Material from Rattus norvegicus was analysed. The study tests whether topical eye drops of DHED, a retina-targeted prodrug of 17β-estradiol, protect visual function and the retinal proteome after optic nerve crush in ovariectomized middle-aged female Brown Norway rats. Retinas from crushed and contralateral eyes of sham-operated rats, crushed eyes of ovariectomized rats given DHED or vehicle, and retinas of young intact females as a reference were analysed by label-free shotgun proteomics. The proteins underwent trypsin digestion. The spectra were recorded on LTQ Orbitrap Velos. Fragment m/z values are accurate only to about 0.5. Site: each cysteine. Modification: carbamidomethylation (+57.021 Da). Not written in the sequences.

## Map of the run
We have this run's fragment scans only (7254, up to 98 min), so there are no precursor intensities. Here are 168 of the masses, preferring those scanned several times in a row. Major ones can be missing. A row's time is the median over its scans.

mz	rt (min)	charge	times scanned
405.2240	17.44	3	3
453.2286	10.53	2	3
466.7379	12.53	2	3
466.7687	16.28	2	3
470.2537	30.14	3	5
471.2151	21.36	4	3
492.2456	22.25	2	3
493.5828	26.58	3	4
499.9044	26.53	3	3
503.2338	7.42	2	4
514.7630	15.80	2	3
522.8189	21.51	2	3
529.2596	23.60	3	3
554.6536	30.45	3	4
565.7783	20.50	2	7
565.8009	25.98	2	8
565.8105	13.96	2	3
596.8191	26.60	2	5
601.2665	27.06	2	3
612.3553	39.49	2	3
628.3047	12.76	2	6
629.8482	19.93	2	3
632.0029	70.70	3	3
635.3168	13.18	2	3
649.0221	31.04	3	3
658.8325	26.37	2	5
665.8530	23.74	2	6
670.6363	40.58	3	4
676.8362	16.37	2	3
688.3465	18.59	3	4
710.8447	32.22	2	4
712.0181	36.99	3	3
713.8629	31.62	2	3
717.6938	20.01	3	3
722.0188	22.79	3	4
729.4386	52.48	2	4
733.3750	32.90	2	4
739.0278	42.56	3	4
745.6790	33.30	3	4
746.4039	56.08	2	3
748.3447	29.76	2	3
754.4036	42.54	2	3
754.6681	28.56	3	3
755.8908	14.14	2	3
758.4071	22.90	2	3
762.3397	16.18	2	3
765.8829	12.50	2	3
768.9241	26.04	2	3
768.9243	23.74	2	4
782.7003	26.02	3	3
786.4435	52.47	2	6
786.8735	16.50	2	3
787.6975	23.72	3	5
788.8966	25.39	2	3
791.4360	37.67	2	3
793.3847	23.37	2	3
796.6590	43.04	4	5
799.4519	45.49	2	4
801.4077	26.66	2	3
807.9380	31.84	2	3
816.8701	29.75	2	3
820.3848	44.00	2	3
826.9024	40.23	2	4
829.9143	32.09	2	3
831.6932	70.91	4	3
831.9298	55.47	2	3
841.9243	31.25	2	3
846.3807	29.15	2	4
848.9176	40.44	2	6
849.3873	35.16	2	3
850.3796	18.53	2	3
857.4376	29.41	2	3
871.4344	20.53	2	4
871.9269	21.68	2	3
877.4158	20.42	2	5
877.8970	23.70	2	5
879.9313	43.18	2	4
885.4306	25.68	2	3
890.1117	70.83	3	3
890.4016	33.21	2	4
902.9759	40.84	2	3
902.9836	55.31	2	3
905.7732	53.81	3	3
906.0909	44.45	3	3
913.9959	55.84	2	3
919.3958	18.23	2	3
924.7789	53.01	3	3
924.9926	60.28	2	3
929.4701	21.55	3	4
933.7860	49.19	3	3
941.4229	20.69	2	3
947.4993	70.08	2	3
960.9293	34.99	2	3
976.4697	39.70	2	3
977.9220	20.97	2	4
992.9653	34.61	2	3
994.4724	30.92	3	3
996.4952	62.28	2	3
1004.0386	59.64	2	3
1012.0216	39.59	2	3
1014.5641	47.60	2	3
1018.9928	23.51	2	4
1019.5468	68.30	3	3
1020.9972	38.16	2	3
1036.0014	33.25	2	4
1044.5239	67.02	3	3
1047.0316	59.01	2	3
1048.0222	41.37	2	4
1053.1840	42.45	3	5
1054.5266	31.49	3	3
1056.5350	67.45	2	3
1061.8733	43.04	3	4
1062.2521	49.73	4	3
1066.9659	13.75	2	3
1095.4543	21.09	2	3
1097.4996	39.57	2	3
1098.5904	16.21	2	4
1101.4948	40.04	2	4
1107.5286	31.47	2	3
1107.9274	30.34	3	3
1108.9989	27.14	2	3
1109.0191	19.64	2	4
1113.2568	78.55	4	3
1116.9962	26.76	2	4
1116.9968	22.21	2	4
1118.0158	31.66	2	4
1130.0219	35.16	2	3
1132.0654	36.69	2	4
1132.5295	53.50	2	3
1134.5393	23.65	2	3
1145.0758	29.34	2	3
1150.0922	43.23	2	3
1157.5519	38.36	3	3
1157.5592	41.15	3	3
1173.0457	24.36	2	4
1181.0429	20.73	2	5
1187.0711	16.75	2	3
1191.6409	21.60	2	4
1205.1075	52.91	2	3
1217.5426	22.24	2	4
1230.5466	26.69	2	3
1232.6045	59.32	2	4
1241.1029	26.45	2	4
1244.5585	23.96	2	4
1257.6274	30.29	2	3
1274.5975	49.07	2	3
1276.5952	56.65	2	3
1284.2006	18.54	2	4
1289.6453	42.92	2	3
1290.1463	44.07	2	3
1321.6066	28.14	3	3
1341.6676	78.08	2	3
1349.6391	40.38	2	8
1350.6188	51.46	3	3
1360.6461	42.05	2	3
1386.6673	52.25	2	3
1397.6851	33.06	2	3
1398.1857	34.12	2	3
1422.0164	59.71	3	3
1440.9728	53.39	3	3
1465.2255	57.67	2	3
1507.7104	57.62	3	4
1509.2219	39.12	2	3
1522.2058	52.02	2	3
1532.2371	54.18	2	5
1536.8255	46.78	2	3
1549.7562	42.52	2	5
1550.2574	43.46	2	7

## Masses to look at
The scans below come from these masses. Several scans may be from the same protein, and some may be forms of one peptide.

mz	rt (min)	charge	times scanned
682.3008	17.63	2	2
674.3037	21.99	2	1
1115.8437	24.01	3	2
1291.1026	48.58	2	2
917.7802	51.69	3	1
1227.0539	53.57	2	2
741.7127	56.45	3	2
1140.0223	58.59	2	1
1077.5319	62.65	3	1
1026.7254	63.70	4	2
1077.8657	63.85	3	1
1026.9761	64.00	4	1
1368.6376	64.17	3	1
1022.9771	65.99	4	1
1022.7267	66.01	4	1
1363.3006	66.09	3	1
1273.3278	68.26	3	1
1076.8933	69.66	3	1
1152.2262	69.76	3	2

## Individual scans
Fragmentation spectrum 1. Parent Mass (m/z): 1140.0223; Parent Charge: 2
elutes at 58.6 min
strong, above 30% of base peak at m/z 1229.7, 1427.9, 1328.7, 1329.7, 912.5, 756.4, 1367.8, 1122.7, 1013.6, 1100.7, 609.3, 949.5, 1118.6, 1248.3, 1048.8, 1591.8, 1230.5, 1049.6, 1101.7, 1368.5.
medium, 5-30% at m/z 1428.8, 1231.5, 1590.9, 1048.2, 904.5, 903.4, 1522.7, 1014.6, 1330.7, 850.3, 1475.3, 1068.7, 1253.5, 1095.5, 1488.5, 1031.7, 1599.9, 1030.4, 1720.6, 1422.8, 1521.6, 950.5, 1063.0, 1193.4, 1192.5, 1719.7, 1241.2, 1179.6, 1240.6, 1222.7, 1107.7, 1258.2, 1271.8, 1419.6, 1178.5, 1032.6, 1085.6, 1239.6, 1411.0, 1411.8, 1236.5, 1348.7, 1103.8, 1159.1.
Annotated peaks:
609.3  y5
756.4  y6
912.5  y8
1013.6  y9
1014.6  y9 13C
1100.7  y10
1101.7  y10 13C
1179.6  b11
1229.7  y11
1230.5  y11 13C
1367.8  b13
Suggested sequence: RGDAGAEYVMESTGVFTTMEK (45%)
Protein: a variant or close relative of Glyceraldehyde-3-phosphate dehydrogenase (Gapdh, P04797), if the peptide is right

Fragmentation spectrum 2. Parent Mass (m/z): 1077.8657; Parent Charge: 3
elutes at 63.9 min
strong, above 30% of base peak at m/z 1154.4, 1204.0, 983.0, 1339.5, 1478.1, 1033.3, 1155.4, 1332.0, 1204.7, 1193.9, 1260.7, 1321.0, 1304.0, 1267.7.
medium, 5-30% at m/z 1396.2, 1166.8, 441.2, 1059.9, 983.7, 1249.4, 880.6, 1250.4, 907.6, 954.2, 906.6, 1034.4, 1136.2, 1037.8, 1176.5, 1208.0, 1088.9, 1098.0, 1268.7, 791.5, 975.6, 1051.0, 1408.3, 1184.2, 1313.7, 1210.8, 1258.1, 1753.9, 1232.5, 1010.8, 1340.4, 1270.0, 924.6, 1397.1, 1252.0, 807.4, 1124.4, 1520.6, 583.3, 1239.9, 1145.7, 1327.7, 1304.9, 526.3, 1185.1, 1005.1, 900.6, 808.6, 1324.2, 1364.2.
Annotated peaks:
441.2  b3
526.3  a4
807.4  b7-18 or b14-18^2+
906.6  b8-18
924.6  b8
983.0  y18^2+
1033.3  y19^2+
1098.0  y20^2+
1145.7  y21-18^2+
1154.4  y21^2+
1166.8  b10
1204.0  y22^2+
1260.7  y23^2+
1267.7  b11
1268.7  b11 13C
1304.0  y24^2+
1339.5  y25^2+
1364.2  b24^2+
1396.2  y26^2+
1478.1  y27^2+
Suggested sequence: YNYIASLVIETGFCN[+0.9840]SGILSHSIWDVSGK (70%)
Protein: Lengsin (Lgsn, Q7TT51), if the peptide is right

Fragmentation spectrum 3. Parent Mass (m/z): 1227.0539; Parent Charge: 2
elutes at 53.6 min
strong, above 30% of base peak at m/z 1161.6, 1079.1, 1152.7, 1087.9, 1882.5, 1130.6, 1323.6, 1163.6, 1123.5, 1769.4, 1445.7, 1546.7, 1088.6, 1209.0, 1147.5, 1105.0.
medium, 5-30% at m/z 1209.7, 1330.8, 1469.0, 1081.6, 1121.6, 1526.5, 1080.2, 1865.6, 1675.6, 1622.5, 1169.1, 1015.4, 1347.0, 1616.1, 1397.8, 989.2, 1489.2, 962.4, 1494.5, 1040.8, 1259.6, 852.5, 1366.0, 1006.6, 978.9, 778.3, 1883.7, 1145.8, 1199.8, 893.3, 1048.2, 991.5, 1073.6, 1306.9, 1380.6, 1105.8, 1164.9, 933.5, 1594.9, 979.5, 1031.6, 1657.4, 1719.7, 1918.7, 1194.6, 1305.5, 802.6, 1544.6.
Annotated peaks:
778.3  b6
991.5  b8-17
1006.6  b17^2+
1073.6  y8
1087.9  b18^2+
1123.5  b9
1130.6  y9
1145.8  y19^2+
1161.6  b19^2+
1194.6  b10
1259.6  y10
1305.5  b11-18
1323.6  b11
1330.8  y11
1380.6  b12
1445.7  y12
1494.5  b13
1546.7  y13
1622.5  b14
1675.6  y14
1918.7  y16
Suggested sequence: YELENEETDAEGNKFLEYFI (99%)
Protein: Lengsin (Lgsn, Q7TT51)

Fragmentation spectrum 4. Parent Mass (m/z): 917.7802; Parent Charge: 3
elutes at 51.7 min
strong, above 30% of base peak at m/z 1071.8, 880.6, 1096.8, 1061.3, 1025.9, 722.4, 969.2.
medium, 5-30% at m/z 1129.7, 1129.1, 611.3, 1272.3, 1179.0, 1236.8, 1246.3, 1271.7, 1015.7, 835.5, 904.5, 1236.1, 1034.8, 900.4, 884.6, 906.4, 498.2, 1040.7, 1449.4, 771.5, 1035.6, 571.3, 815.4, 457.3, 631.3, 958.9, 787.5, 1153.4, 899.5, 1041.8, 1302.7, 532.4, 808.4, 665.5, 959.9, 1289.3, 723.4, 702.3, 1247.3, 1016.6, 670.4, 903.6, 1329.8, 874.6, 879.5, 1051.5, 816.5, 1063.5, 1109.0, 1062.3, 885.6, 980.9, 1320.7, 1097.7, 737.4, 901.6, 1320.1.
Annotated peaks:
631.3  b6
665.5  y5
702.3  b7
722.4  y6
723.4  y6 13C
815.4  b8
816.5  b8 13C
835.5  y7
904.5  y15^2+
906.4  y8
958.9  b17^2+
969.2  y16^2+
1015.7  b18^2+
1025.9  y17^2+
1034.8  y9
1035.6  y9 13C
1061.3  y18^2+
1096.8  y19^2+
1109.0  b20^2+
1153.4  y20^2+
1246.3  y22^2+
1289.3  b23^2+
Suggested sequence: MEDALAALEQDECLKQALGETFIR (99%)
Protein: Lengsin (Lgsn, Q7TT51)

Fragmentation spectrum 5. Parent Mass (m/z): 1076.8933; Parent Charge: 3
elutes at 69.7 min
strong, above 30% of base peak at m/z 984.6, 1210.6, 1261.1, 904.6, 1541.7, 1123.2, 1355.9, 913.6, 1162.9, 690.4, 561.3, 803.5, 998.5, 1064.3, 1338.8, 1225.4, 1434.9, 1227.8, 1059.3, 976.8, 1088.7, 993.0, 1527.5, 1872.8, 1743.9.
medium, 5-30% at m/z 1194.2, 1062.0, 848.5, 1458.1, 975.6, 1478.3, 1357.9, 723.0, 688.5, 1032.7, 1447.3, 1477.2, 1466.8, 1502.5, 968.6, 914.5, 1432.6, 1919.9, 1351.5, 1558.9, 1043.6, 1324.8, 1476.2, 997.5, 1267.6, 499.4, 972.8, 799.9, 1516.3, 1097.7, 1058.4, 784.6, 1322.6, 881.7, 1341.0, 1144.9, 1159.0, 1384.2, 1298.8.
Annotated peaks:
561.3  y5
690.4  y6
803.5  y7
881.7  y17^2+
904.6  y8
913.6  b10
914.5  b10 13C
975.6  y9
976.8  b20-18^2+
984.6  b11
1088.7  y10
1097.7  b12
1162.9  b24^2+
1210.6  b13
1338.8  b14
1355.9  y13
1466.8  b15
1541.7  b31^2+
Suggested sequence: AEGVAEATLAALLQQGFDSPAVLATLEDADIK picked at isotope +1 (65%) / AEGVAEATLAALLQ[+0.9840]QGFDSPAVLATLEDADIK (10%) / AEGVAEATLAALLQQ[+0.9840]GFDSPAVLATLEDADIK (10%)
The 1 Da shift has two readings: isotope or deamidation.
Protein: Isoform 2 of C-terminal-binding protein 2 (Ctbp2, Q9EQH5-2)

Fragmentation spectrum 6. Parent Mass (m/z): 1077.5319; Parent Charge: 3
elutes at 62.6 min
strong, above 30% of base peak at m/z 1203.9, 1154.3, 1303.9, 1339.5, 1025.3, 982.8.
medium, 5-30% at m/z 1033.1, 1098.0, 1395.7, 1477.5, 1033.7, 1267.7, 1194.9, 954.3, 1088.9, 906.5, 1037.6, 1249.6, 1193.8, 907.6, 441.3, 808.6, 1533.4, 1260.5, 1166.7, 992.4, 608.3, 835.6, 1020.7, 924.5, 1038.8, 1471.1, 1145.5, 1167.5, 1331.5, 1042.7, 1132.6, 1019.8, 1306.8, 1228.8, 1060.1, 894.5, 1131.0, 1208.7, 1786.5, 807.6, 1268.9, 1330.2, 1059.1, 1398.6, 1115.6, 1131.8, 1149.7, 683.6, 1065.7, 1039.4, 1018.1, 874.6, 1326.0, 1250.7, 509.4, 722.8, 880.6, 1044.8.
Annotated peaks:
441.3  b3
608.3  b5-17
880.6  y16^2+
906.5  b8-18
924.5  b8
954.3  y17^2+
982.8  y18^2+
1020.7  b9-17
1033.1  y19^2+
1037.6  b9
1038.8  b9 13C
1098.0  y20^2+
1115.6  y10
1149.7  b10-17
1154.3  y21^2+
1166.7  b10
1167.5  b10 13C
1203.9  y22^2+
1228.8  y11
1249.6  b11-18
1260.5  y23^2+
1267.7  b11
1268.9  b11 13C
1303.9  y24^2+
1306.8  b12-18
1330.2  y25-18^2+
1339.5  y25^2+
1395.7  y26^2+
1398.6  y13
1471.1  b26^2+
1477.5  y27^2+
Suggested sequence: YNYIASLVIETGFCNSGILSHSIWDVSGK (99%)
Protein: Lengsin (Lgsn, Q7TT51)

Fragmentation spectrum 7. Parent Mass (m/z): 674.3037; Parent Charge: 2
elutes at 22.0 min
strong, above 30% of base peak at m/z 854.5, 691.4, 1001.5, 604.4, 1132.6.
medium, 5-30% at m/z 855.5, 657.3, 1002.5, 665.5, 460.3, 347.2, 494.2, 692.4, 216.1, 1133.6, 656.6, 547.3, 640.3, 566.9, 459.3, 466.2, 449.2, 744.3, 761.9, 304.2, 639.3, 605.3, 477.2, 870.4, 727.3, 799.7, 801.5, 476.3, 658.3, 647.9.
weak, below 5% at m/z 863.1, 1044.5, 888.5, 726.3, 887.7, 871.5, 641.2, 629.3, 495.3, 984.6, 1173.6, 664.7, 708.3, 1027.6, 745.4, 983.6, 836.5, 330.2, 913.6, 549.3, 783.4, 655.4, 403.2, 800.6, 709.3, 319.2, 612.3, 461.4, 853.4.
Annotated peaks:
216.1  b2
304.2  y2
319.2  a3
330.2  b3-17
347.2  b3
403.2  y3
460.3  y4
461.4  y4 13C
466.2  a4
476.3  b4-18
477.2  b4-17
494.2  b4
495.3  b4 13C
547.3  y5
566.9  y10^2+
604.4  y6
605.3  y6 13C
629.3  a5
639.3  b5-18
640.3  b5-17
641.2  b5-17 13C
657.3  b5
658.3  b5 13C
665.5  precursor-18^2+
691.4  y7
692.4  y7 13C
726.3  b6-18
727.3  b6-17
744.3  b6
745.4  b6 13C
783.4  b7-18
801.5  b7
836.5  y8-18
854.5  y8
855.5  y8 13C
870.4  b8-18
888.5  b8
1001.5  y9
1002.5  y9 13C
1044.5  b10
1132.6  y10
1133.6  y10 13C
1173.6  b11
Suggested sequence: TNMFYSGSGVER (99%)
Protein: Lengsin (Lgsn, Q7TT51)

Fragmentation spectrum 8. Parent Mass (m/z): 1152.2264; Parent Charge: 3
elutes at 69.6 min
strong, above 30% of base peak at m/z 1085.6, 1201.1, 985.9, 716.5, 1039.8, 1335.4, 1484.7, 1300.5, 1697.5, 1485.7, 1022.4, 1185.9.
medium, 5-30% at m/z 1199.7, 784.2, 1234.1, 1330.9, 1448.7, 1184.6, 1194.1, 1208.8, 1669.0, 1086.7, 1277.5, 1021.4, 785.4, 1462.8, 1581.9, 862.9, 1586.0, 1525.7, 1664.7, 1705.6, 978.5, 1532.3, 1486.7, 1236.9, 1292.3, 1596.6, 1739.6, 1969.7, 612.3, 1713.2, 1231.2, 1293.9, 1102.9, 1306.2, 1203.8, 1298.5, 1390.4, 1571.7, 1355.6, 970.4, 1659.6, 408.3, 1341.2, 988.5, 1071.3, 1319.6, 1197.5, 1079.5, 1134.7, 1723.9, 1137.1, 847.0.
Annotated peaks:
612.3  y5
784.2  y7
970.4  y8
985.9  b18^2+
1039.8  b10
1085.6  y9
1086.7  y9 13C
1184.6  y10
1298.5  y11
1484.7  y12
1485.7  y12 13C
1571.7  y13
1581.9  b14-17
1586.0  y27^2+
Suggested sequence: ILGWGIENGVPYWLVANSWNVDWGDNGFFK picked at isotope +1 (50%) / ILGWGIENGVPYWLVAN[+0.9840]SWNVDWGDNGFFK (25%) / ILGWGIEN[+0.9840]GVPYWLVANSWNVDWGDNGFFK (5%)
Protein: Cathepsin B (Ctsb, P00787), if the peptide is right

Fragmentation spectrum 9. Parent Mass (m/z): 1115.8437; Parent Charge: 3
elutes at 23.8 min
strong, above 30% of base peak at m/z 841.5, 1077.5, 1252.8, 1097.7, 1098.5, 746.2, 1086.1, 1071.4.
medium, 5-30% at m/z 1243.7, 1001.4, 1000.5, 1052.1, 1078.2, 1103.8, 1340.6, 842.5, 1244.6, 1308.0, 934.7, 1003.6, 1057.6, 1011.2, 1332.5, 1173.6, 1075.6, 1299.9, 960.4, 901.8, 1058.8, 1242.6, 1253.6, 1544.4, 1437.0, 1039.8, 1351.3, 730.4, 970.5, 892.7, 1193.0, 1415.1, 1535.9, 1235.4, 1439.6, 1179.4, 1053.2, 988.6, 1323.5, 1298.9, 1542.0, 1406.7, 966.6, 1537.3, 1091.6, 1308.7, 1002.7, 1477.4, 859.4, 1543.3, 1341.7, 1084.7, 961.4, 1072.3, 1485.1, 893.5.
Annotated peaks:
841.5  y8
988.6  b9
1003.6  b18^2+
1243.7  y23^2+
1252.8  b23^2+
1340.6  y13
1341.7  y13 13C
1351.3  y25^2+
1439.6  y14
Suggested sequence: VSEEAESQQWDTSKGDQ[+0.9840]VSQNGLPAEQGSPR (35%) / VSEEAESQQWDTSKGDQVSQNGLPAEQGSPR picked at isotope +1 (30%) / VSEEAESQQ[+0.9840]WDTSKGDQVSQNGLPAEQGSPR (5%)
Protein: Spectrin beta chain (Sptbn1, A6JQC5), if the peptide is right

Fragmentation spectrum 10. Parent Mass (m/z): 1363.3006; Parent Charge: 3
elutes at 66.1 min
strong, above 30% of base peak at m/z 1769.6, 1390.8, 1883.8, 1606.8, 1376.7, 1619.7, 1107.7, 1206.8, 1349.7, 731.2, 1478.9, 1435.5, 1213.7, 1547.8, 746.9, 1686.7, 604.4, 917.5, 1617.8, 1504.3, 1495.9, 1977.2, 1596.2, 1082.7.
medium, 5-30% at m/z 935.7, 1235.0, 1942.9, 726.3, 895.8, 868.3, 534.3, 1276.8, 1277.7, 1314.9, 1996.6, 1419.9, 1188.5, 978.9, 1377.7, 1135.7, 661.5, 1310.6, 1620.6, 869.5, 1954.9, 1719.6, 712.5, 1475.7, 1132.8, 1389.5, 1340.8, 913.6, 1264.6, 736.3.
Annotated peaks:
935.7  y8
1082.7  y9
1107.7  b10
1206.8  b11
1213.7  y10
1235.0  y20^2+
1314.9  b34^3+
1340.8  y22-18^2+
1349.7  y22^2+
1376.7  y11
1377.7  y11 13C
1390.8  b13
1475.7  y12
1547.8  y26^2+
1606.8  y13
1619.7  b15
1620.6  b15 13C
1769.6  y14
1883.8  y15
1942.9  b33^2+
1977.2  b18
Suggested sequence: AAFSCDKVDIVAINDPFIDLNYMVYMFQYDSTHGK (99%)
Protein: Glyceraldehyde-3-phosphate dehydrogenase (Gapdh, P04797)

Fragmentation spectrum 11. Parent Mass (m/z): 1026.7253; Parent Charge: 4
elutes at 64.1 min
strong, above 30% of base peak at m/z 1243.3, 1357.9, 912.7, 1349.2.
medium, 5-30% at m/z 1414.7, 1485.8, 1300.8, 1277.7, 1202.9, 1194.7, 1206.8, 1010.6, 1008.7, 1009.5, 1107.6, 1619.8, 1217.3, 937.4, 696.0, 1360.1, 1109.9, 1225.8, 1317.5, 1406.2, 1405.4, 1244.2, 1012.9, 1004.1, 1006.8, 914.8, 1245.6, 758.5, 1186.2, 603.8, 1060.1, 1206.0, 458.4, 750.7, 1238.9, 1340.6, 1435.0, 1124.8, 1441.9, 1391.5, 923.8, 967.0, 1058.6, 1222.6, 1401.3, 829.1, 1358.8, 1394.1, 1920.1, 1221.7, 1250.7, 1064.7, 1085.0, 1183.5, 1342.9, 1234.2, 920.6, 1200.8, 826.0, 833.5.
Annotated peaks:
603.8  b11^2+
696.0  b13^2+
829.1  y20^3+
923.8  b17-18^2+
967.0  y24^3+
1107.6  b10
1194.7  y19^2+
1206.8  b11
1234.2  y20-18^2+
1243.3  y20^2+
1277.7  b12
1300.8  y21^2+
1357.9  y22^2+
1405.4  y23-18^2+
1619.8  b15
Suggested sequence: AAFSCDKVDIVAINDPFIDLNYM[+15.9949]VYMFQYDSTHGK (45%) / AAFSCDKVDIVAINDPFIDLNYMVYM[+15.9949]FQYDSTHGK (40%)
The fragments leave the site open.
Protein: Glyceraldehyde-3-phosphate dehydrogenase (Gapdh, P04797)

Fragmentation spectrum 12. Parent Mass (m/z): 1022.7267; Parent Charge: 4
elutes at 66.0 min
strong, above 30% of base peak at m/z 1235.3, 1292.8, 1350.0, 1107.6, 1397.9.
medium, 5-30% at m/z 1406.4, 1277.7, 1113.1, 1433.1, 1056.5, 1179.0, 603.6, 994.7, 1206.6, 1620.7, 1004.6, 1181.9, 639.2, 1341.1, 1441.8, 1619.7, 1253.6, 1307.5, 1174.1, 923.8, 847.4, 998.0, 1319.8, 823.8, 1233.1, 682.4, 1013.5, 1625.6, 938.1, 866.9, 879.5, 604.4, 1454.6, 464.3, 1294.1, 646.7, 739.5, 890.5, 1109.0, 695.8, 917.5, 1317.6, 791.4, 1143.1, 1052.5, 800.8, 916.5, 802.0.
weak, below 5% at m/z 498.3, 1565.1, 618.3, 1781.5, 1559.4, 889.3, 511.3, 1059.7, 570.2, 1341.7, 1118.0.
The same neutral mass as scan 10, in a different charge state and at about the same time. Recurring here: that scan's b10, b11, b15, y20^2+ and y22^2+.
Annotated peaks:
511.3  y5-18
639.2  b12^2+
879.5  b8
917.5  y8-18
994.7  y25^3+ or b9
1056.5  y17^2+
1107.6  b10
1113.1  y18^2+
1179.0  y30-18^3+ or y30-17^3+
1206.6  b11
1235.3  y20^2+
1277.7  b12
1292.8  y21^2+
1307.5  b23^2+
1341.1  y22-17^2+ or y22-18^2+
1350.0  y22^2+
1406.4  y23^2+
1441.8  y24^2+
1619.7  b15
1620.7  b15 13C
Suggested sequence: AAFSCDKVDIVAINDPFIDLNYMVYMFQYDSTHGK (90%)
Protein: Glyceraldehyde-3-phosphate dehydrogenase (Gapdh, P04797)

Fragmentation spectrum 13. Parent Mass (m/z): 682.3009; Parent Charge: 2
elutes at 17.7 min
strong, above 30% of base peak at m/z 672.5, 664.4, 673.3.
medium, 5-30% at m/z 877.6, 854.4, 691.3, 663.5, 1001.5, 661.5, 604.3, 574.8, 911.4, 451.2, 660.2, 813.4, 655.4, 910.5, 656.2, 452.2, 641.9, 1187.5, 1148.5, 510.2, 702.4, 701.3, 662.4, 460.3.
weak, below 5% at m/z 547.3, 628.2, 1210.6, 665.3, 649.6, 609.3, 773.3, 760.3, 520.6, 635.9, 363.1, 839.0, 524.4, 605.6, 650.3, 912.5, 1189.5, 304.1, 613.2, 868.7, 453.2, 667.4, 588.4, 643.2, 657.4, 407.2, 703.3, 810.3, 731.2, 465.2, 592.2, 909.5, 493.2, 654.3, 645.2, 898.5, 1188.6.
Against scan 7, this peptide measures about 15.99 Da heavier. Recurring here: scan 7's y2, y4, y5, y6, y7, y8 and y9. Moved by the same mass: that scan's b3 to 363.1, b4 to 510.2, b6 to 760.3, b11 to 1189.5, y10 to 1148.5.
Annotated peaks:
304.1  y2
363.1  b3
460.3  y4
493.2  b4-17
510.2  b4
547.3  y5
574.8  y10^2+
604.3  y6
645.2  a5
691.3  y7
760.3  b6
854.4  y8
1001.5  y9
1148.5  y10
1189.5  b11
Suggested sequence: TNM[+15.9949]FYSGSGVER (99%)
Protein: Lengsin (Lgsn, Q7TT51)

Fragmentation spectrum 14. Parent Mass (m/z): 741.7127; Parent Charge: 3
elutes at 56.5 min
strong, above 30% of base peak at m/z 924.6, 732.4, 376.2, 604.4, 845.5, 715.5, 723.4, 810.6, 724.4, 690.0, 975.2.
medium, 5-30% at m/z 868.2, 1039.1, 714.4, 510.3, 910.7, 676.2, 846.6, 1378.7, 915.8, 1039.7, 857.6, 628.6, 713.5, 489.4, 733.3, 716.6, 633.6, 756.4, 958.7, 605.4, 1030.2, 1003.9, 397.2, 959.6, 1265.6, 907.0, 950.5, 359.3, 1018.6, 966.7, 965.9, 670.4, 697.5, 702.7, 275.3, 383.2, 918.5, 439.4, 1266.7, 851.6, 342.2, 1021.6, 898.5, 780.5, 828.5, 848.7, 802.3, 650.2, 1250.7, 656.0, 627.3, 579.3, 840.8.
Annotated peaks:
275.3  y2
359.3  y3-17
376.2  y3
489.4  y4
510.3  b4
579.3  a5
604.4  y5
605.4  y5 13C
628.6  y11-18^2+
633.6  b11^2+
690.0  b12^2+
714.4  y6-18
732.4  y6
733.3  y6 13C
810.6  b14^2+
828.5  y7-17
845.5  y7
846.6  y7 13C
857.6  y15^2+
868.2  b15^2+
924.6  b16^2+
950.5  b8
958.7  y8
965.9  b17-18^2+
975.2  b17^2+
1021.6  b9
1030.2  b18-18^2+
1039.1  b18^2+
1265.6  b11
1266.7  b11 13C
1378.7  b12
Suggested sequence: AKFYPEDVADELIQDITQK (99%)
Protein: Ezrin (Ezr, P31977)

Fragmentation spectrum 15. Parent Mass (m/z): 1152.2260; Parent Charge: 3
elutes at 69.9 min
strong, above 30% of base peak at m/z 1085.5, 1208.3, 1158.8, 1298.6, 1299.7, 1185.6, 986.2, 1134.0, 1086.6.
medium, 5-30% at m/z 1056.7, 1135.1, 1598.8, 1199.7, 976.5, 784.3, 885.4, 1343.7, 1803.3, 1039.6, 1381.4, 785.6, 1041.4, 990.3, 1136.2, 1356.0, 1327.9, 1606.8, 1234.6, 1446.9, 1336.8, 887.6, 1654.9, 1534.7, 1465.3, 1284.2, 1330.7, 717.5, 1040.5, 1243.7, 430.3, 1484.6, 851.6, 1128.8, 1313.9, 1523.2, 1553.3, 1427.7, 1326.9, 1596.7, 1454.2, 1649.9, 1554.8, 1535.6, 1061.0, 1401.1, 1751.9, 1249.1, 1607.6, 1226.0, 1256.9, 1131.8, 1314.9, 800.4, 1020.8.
Annotated peaks:
784.3  y7
885.4  b16^2+
986.2  b18^2+
1085.5  y9
1086.6  y9 13C
1185.6  b21^2+
1208.3  y20^2+
1298.6  y11
1299.7  y11 13C
1343.7  y23^2+
1356.0  b24-18^2+
1484.6  y12
1554.8  y13-17
1654.9  b29^2+
1751.9  b16-18
Suggested sequence: ILGWGIEN[+0.9840]GVPYWLVANSWNVDWGDNGFFK (55%)
Protein: Cathepsin B (Ctsb, P00787), if the peptide is right

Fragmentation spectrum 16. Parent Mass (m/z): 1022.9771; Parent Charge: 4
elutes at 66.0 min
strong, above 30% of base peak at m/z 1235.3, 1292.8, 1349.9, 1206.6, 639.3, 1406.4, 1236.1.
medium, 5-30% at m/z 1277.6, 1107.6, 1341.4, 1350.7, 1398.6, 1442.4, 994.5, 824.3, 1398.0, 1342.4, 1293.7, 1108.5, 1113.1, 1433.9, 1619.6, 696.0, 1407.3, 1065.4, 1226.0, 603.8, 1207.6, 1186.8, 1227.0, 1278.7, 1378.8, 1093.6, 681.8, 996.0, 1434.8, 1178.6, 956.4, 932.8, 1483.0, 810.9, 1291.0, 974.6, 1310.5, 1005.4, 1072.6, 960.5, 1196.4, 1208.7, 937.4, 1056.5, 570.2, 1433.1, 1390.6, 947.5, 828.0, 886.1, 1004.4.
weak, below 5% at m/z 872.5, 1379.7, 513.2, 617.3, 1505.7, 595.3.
Annotated peaks:
603.8  b11^2+
639.3  b12^2+
696.0  b13^2+
824.3  y20^3+
994.5  b9
1065.4  y9-17
1107.6  b10
1108.5  b10 13C
1186.8  y19^2+
1196.4  y10-17
1206.6  b11
1207.6  b11 13C
1235.3  y20^2+
1277.6  b12
1278.7  b12 13C
1292.8  y21^2+
1349.9  y22^2+
1390.6  b13
1406.4  y23^2+
1442.4  y24^2+
Suggested sequence: AAFSCDKVDIVAINDPFINVNYM[+15.9949]VYMFQYDSTHGK (45%) / AAFSCDKVDIVAINDPFINVNYMVYM[+15.9949]FQYDSTHGK (30%) / AAFSCDKVDIVAINDPFIDLNYMVYMFQYDSTHGK picked at isotope +1 (10%)
Protein: a variant or close relative of Glyceraldehyde-3-phosphate dehydrogenase (Gapdh, P04797), if the peptide is right

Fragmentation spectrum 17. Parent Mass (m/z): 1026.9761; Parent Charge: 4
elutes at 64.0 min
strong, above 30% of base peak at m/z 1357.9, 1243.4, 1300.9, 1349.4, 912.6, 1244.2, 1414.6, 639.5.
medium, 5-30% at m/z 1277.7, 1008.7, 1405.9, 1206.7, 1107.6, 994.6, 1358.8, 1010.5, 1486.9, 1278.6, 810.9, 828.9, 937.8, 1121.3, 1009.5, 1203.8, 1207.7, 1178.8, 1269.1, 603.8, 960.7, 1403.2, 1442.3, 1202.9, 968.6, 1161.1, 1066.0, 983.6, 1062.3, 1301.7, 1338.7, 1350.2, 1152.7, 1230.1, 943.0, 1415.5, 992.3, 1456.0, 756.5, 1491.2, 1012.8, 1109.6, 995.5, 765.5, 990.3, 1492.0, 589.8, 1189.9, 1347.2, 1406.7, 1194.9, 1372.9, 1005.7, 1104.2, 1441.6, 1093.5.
Annotated peaks:
603.8  b11^2+
639.5  b12^2+
994.6  b9
995.5  b9 13C
1107.6  b10
1109.6  y28^3+
1152.7  b21^2+
1206.7  b11
1207.7  b11 13C
1243.4  y20^2+
1277.7  b12
1278.6  b12 13C
1300.9  y21^2+
1372.9  b13-18
1405.9  y23-18^2+
1414.6  y23^2+
1486.9  b14-18
Suggested sequence: AAFSCDKVDIVAINDPFINVNYM[+15.9949]VYM[+15.9949]FQYDSTHGK (90%)
Protein: a variant or close relative of Glyceraldehyde-3-phosphate dehydrogenase (Gapdh, P04797)

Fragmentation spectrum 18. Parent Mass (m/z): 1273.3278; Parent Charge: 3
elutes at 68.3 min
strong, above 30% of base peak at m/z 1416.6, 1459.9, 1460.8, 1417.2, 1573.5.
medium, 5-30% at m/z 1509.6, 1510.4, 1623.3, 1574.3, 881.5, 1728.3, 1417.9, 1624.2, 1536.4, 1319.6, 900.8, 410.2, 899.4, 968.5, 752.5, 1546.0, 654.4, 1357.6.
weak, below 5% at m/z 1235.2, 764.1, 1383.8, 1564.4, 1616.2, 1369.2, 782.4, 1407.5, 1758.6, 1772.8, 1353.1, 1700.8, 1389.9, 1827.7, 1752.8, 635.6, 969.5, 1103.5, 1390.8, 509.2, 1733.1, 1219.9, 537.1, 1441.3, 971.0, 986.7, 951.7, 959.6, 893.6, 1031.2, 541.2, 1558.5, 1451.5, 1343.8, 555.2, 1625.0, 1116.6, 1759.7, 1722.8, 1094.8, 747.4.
Annotated peaks:
555.2  b6-18
654.4  b7-18
782.4  b9-18
881.5  b10-18 or y16^2+
893.6  y7
899.4  b10
968.5  b11-18
969.5  b11-18 13C
986.7  b11
1103.5  y9-17
1389.9  y12
1390.8  y12 13C
1416.6  y27^2+
1459.9  y28^2+
1509.6  y29^2+
1573.5  y31^2+
1623.3  y32^2+
1758.6  b19
1759.7  b19 13C
Suggested sequence: EGSVSIVGAVSPPGGDFSDPVTSATLGIVQVFWGLDKK picked at isotope +1 (85%)
Protein: V-type proton ATPase catalytic subunit A (Atp6v1a, A0A1W2Q641)

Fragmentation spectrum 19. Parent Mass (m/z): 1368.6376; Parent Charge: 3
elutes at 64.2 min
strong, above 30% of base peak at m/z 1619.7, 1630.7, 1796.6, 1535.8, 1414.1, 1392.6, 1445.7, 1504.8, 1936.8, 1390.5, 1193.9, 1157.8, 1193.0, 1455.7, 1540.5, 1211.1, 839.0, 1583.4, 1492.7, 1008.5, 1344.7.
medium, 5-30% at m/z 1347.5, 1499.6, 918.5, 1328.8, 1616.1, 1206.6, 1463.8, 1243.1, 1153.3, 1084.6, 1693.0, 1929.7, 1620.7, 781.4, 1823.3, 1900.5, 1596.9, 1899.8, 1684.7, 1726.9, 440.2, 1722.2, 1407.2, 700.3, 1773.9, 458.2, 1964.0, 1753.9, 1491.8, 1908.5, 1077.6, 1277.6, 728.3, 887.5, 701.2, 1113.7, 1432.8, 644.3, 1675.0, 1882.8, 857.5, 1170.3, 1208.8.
Compared with scan 10, the neutral mass is about 16.01 Da heavier. Recurring here: scan 10's b11, b13 and b15. Shifted by that mass, divided by the ion's charge: scan 10's y11 to 1392.6, y12 to 1491.8, y15 to 1899.8, y20^2+ to 1243.1.
Annotated peaks:
440.2  b8^2+
644.3  y6
918.5  y8-17
1206.6  b11
1243.1  y20^2+
1277.6  b12
1390.5  b13
1392.6  y11
1414.1  y23^2+
1491.8  y12
1499.6  y25^2+
1504.8  b14
1619.7  b15
1620.7  b15 13C
1726.9  y29^2+
1823.3  b31-17^2+ or b31-18^2+
1882.8  b32^2+ or y15-17
1899.8  y15
Suggested sequence: AAFSCDKVDIVAINDPFIDLNYMVYM[+15.9949]FQYDSTHGK (85%)
Protein: Glyceraldehyde-3-phosphate dehydrogenase (Gapdh, P04797)

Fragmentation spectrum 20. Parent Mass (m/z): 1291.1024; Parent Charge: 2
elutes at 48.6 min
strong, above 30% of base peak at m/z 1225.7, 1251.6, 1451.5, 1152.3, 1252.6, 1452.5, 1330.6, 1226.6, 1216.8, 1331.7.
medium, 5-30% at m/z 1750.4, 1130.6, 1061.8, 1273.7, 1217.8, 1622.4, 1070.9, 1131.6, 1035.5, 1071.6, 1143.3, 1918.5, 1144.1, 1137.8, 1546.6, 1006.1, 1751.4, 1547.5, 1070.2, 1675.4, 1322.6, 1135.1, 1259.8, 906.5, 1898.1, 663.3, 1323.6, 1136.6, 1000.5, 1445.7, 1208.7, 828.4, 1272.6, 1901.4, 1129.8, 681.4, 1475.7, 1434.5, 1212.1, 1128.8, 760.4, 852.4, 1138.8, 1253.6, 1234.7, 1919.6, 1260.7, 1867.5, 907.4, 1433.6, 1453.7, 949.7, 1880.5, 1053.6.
Against scan 3, this peptide measures about 128.10 Da heavier. The peaks in common include that scan's y9, y11, y12 and y13. Moved by the same mass: that scan's b6 to 906.5 (b7 here), b9 to 1251.6 (b10 here), b10 to 1322.6 (b11 here), b11 to 1451.5 (b12 here), b13 to 1622.4 (b14 here).
Annotated peaks:
663.3  b5
760.4  b6-17
906.5  b7
907.4  b7 13C
1006.1  b17^2+
1035.5  b8
1130.6  y9
1131.6  y9 13C
1136.6  b9 or y19-18^2+
1152.3  b19^2+
1225.7  b20^2+
1251.6  b10
1252.6  b10 13C
1322.6  b11
1323.6  b11 13C
1330.6  y11
1331.7  y11 13C
1433.6  b12-18
1434.5  b12-17
1445.7  y12
1451.5  b12
1452.5  b12 13C
1546.6  y13
1547.5  y13 13C
1622.4  b14
Suggested sequence: KYELENEETDAEGNKFLEYFI (99%)
Protein: Lengsin (Lgsn, Q7TT51)

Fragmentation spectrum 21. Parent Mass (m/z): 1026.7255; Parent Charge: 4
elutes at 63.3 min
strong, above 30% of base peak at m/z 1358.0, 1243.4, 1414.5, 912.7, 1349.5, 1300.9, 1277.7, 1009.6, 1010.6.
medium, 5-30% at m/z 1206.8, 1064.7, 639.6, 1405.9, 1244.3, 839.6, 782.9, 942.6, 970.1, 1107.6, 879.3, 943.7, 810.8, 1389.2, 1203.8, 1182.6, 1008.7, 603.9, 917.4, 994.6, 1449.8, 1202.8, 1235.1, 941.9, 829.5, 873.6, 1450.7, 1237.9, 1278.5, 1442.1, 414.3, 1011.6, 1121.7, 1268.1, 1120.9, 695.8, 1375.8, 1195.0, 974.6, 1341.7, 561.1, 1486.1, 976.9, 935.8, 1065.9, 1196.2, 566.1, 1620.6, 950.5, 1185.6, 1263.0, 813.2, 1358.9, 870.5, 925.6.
The same neutral mass as scan 19, at another charge. A modification may sit on another residue here, which would move the fragments between the two sites. Recurring here: that scan's b11, b12, y20^2+ and y23^2+.
Annotated peaks:
603.9  b11^2+
639.6  b12^2+
810.8  b15^2+
829.5  y20^3+
879.3  b8
917.4  y8-18
950.5  y15^2+
994.6  b9
1064.7  y17^2+
1107.6  b10
1195.0  y19^2+
1206.8  b11
1243.4  y20^2+
1277.7  b12
1278.5  b12 13C
1300.9  y21^2+
1358.0  y22^2+
1414.5  y23^2+
1449.8  y24^2+
Suggested sequence: AAFSCDKVDIVAINDPFIDLNYM[+15.9949]VYMFQYDSTHGK (55%) / AAFSCDKVDIVAINDPFIDLNYMVYM[+15.9949]FQYDSTHGK (35%)
The fragments leave the site open.
Protein: Glyceraldehyde-3-phosphate dehydrogenase (Gapdh, P04797)

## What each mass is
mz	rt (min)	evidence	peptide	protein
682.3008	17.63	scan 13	TNM[+15.9949]FYSGSGVER	Lgsn
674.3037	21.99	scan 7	TNMFYSGSGVER	Lgsn
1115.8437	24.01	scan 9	VSEEAESQQWDTSKGDQ[+0.9840]VSQNGLPAEQGSPR (only a guess)	Sptbn1, if the peptide is right
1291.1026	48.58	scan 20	KYELENEETDAEGNKFLEYFI	Lgsn
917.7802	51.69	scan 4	MEDALAALEQDECLKQALGETFIR	Lgsn
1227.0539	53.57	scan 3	YELENEETDAEGNKFLEYFI	Lgsn
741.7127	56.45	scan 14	AKFYPEDVADELIQDITQK	Ezr
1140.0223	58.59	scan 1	RGDAGAEYVMESTGVFTTMEK (only a guess)	a variant or close relative of Gapdh, if the peptide is right
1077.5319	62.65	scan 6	YNYIASLVIETGFCNSGILSHSIWDVSGK	Lgsn
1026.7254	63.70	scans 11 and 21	AAFSCDKVDIVAINDPFIDLNYM[+15.9949]VYMFQYDSTHGK (site uncertain)	Gapdh
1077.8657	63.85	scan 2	YNYIASLVIETGFCN[+0.9840]SGILSHSIWDVSGK (uncertain)	Lgsn, if the peptide is right
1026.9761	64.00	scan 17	AAFSCDKVDIVAINDPFINVNYM[+15.9949]VYM[+15.9949]FQYDSTHGK	a variant or close relative of Gapdh
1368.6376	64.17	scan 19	AAFSCDKVDIVAINDPFIDLNYMVYM[+15.9949]FQYDSTHGK	Gapdh
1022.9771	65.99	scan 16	AAFSCDKVDIVAINDPFINVNYM[+15.9949]VYMFQYDSTHGK (only a guess)	a variant or close relative of Gapdh, if the peptide is right
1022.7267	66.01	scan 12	AAFSCDKVDIVAINDPFIDLNYMVYMFQYDSTHGK	Gapdh
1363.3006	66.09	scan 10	AAFSCDKVDIVAINDPFIDLNYMVYMFQYDSTHGK	Gapdh
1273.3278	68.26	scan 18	EGSVSIVGAVSPPGGDFSDPVTSATLGIVQVFWGLDKK picked at isotope +1	Atp6v1a
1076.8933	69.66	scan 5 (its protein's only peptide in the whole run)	AEGVAEATLAALLQQGFDSPAVLATLEDADIK picked at isotope +1 (uncertain)	Ctbp2 (rests on one peptide)
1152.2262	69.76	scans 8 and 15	ILGWGIEN[+0.9840]GVPYWLVANSWNVDWGDNGFFK (uncertain)	Ctsb, if the peptide is right

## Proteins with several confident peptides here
- Scans 3, 4, 6, 7, 13 and 20: 5 peptides of Lengsin (Lgsn, Q7TT51). These scans cover residues 348-388, 511-534 and 541-561 of its 561 residues. Scan 2 may belong here too.
- Scans 10, 11, 12, 17, 19 and 21: 2 peptides of Glyceraldehyde-3-phosphate dehydrogenase (Gapdh, P04797) or of its close relatives. Scans 1 and 16 may belong here too.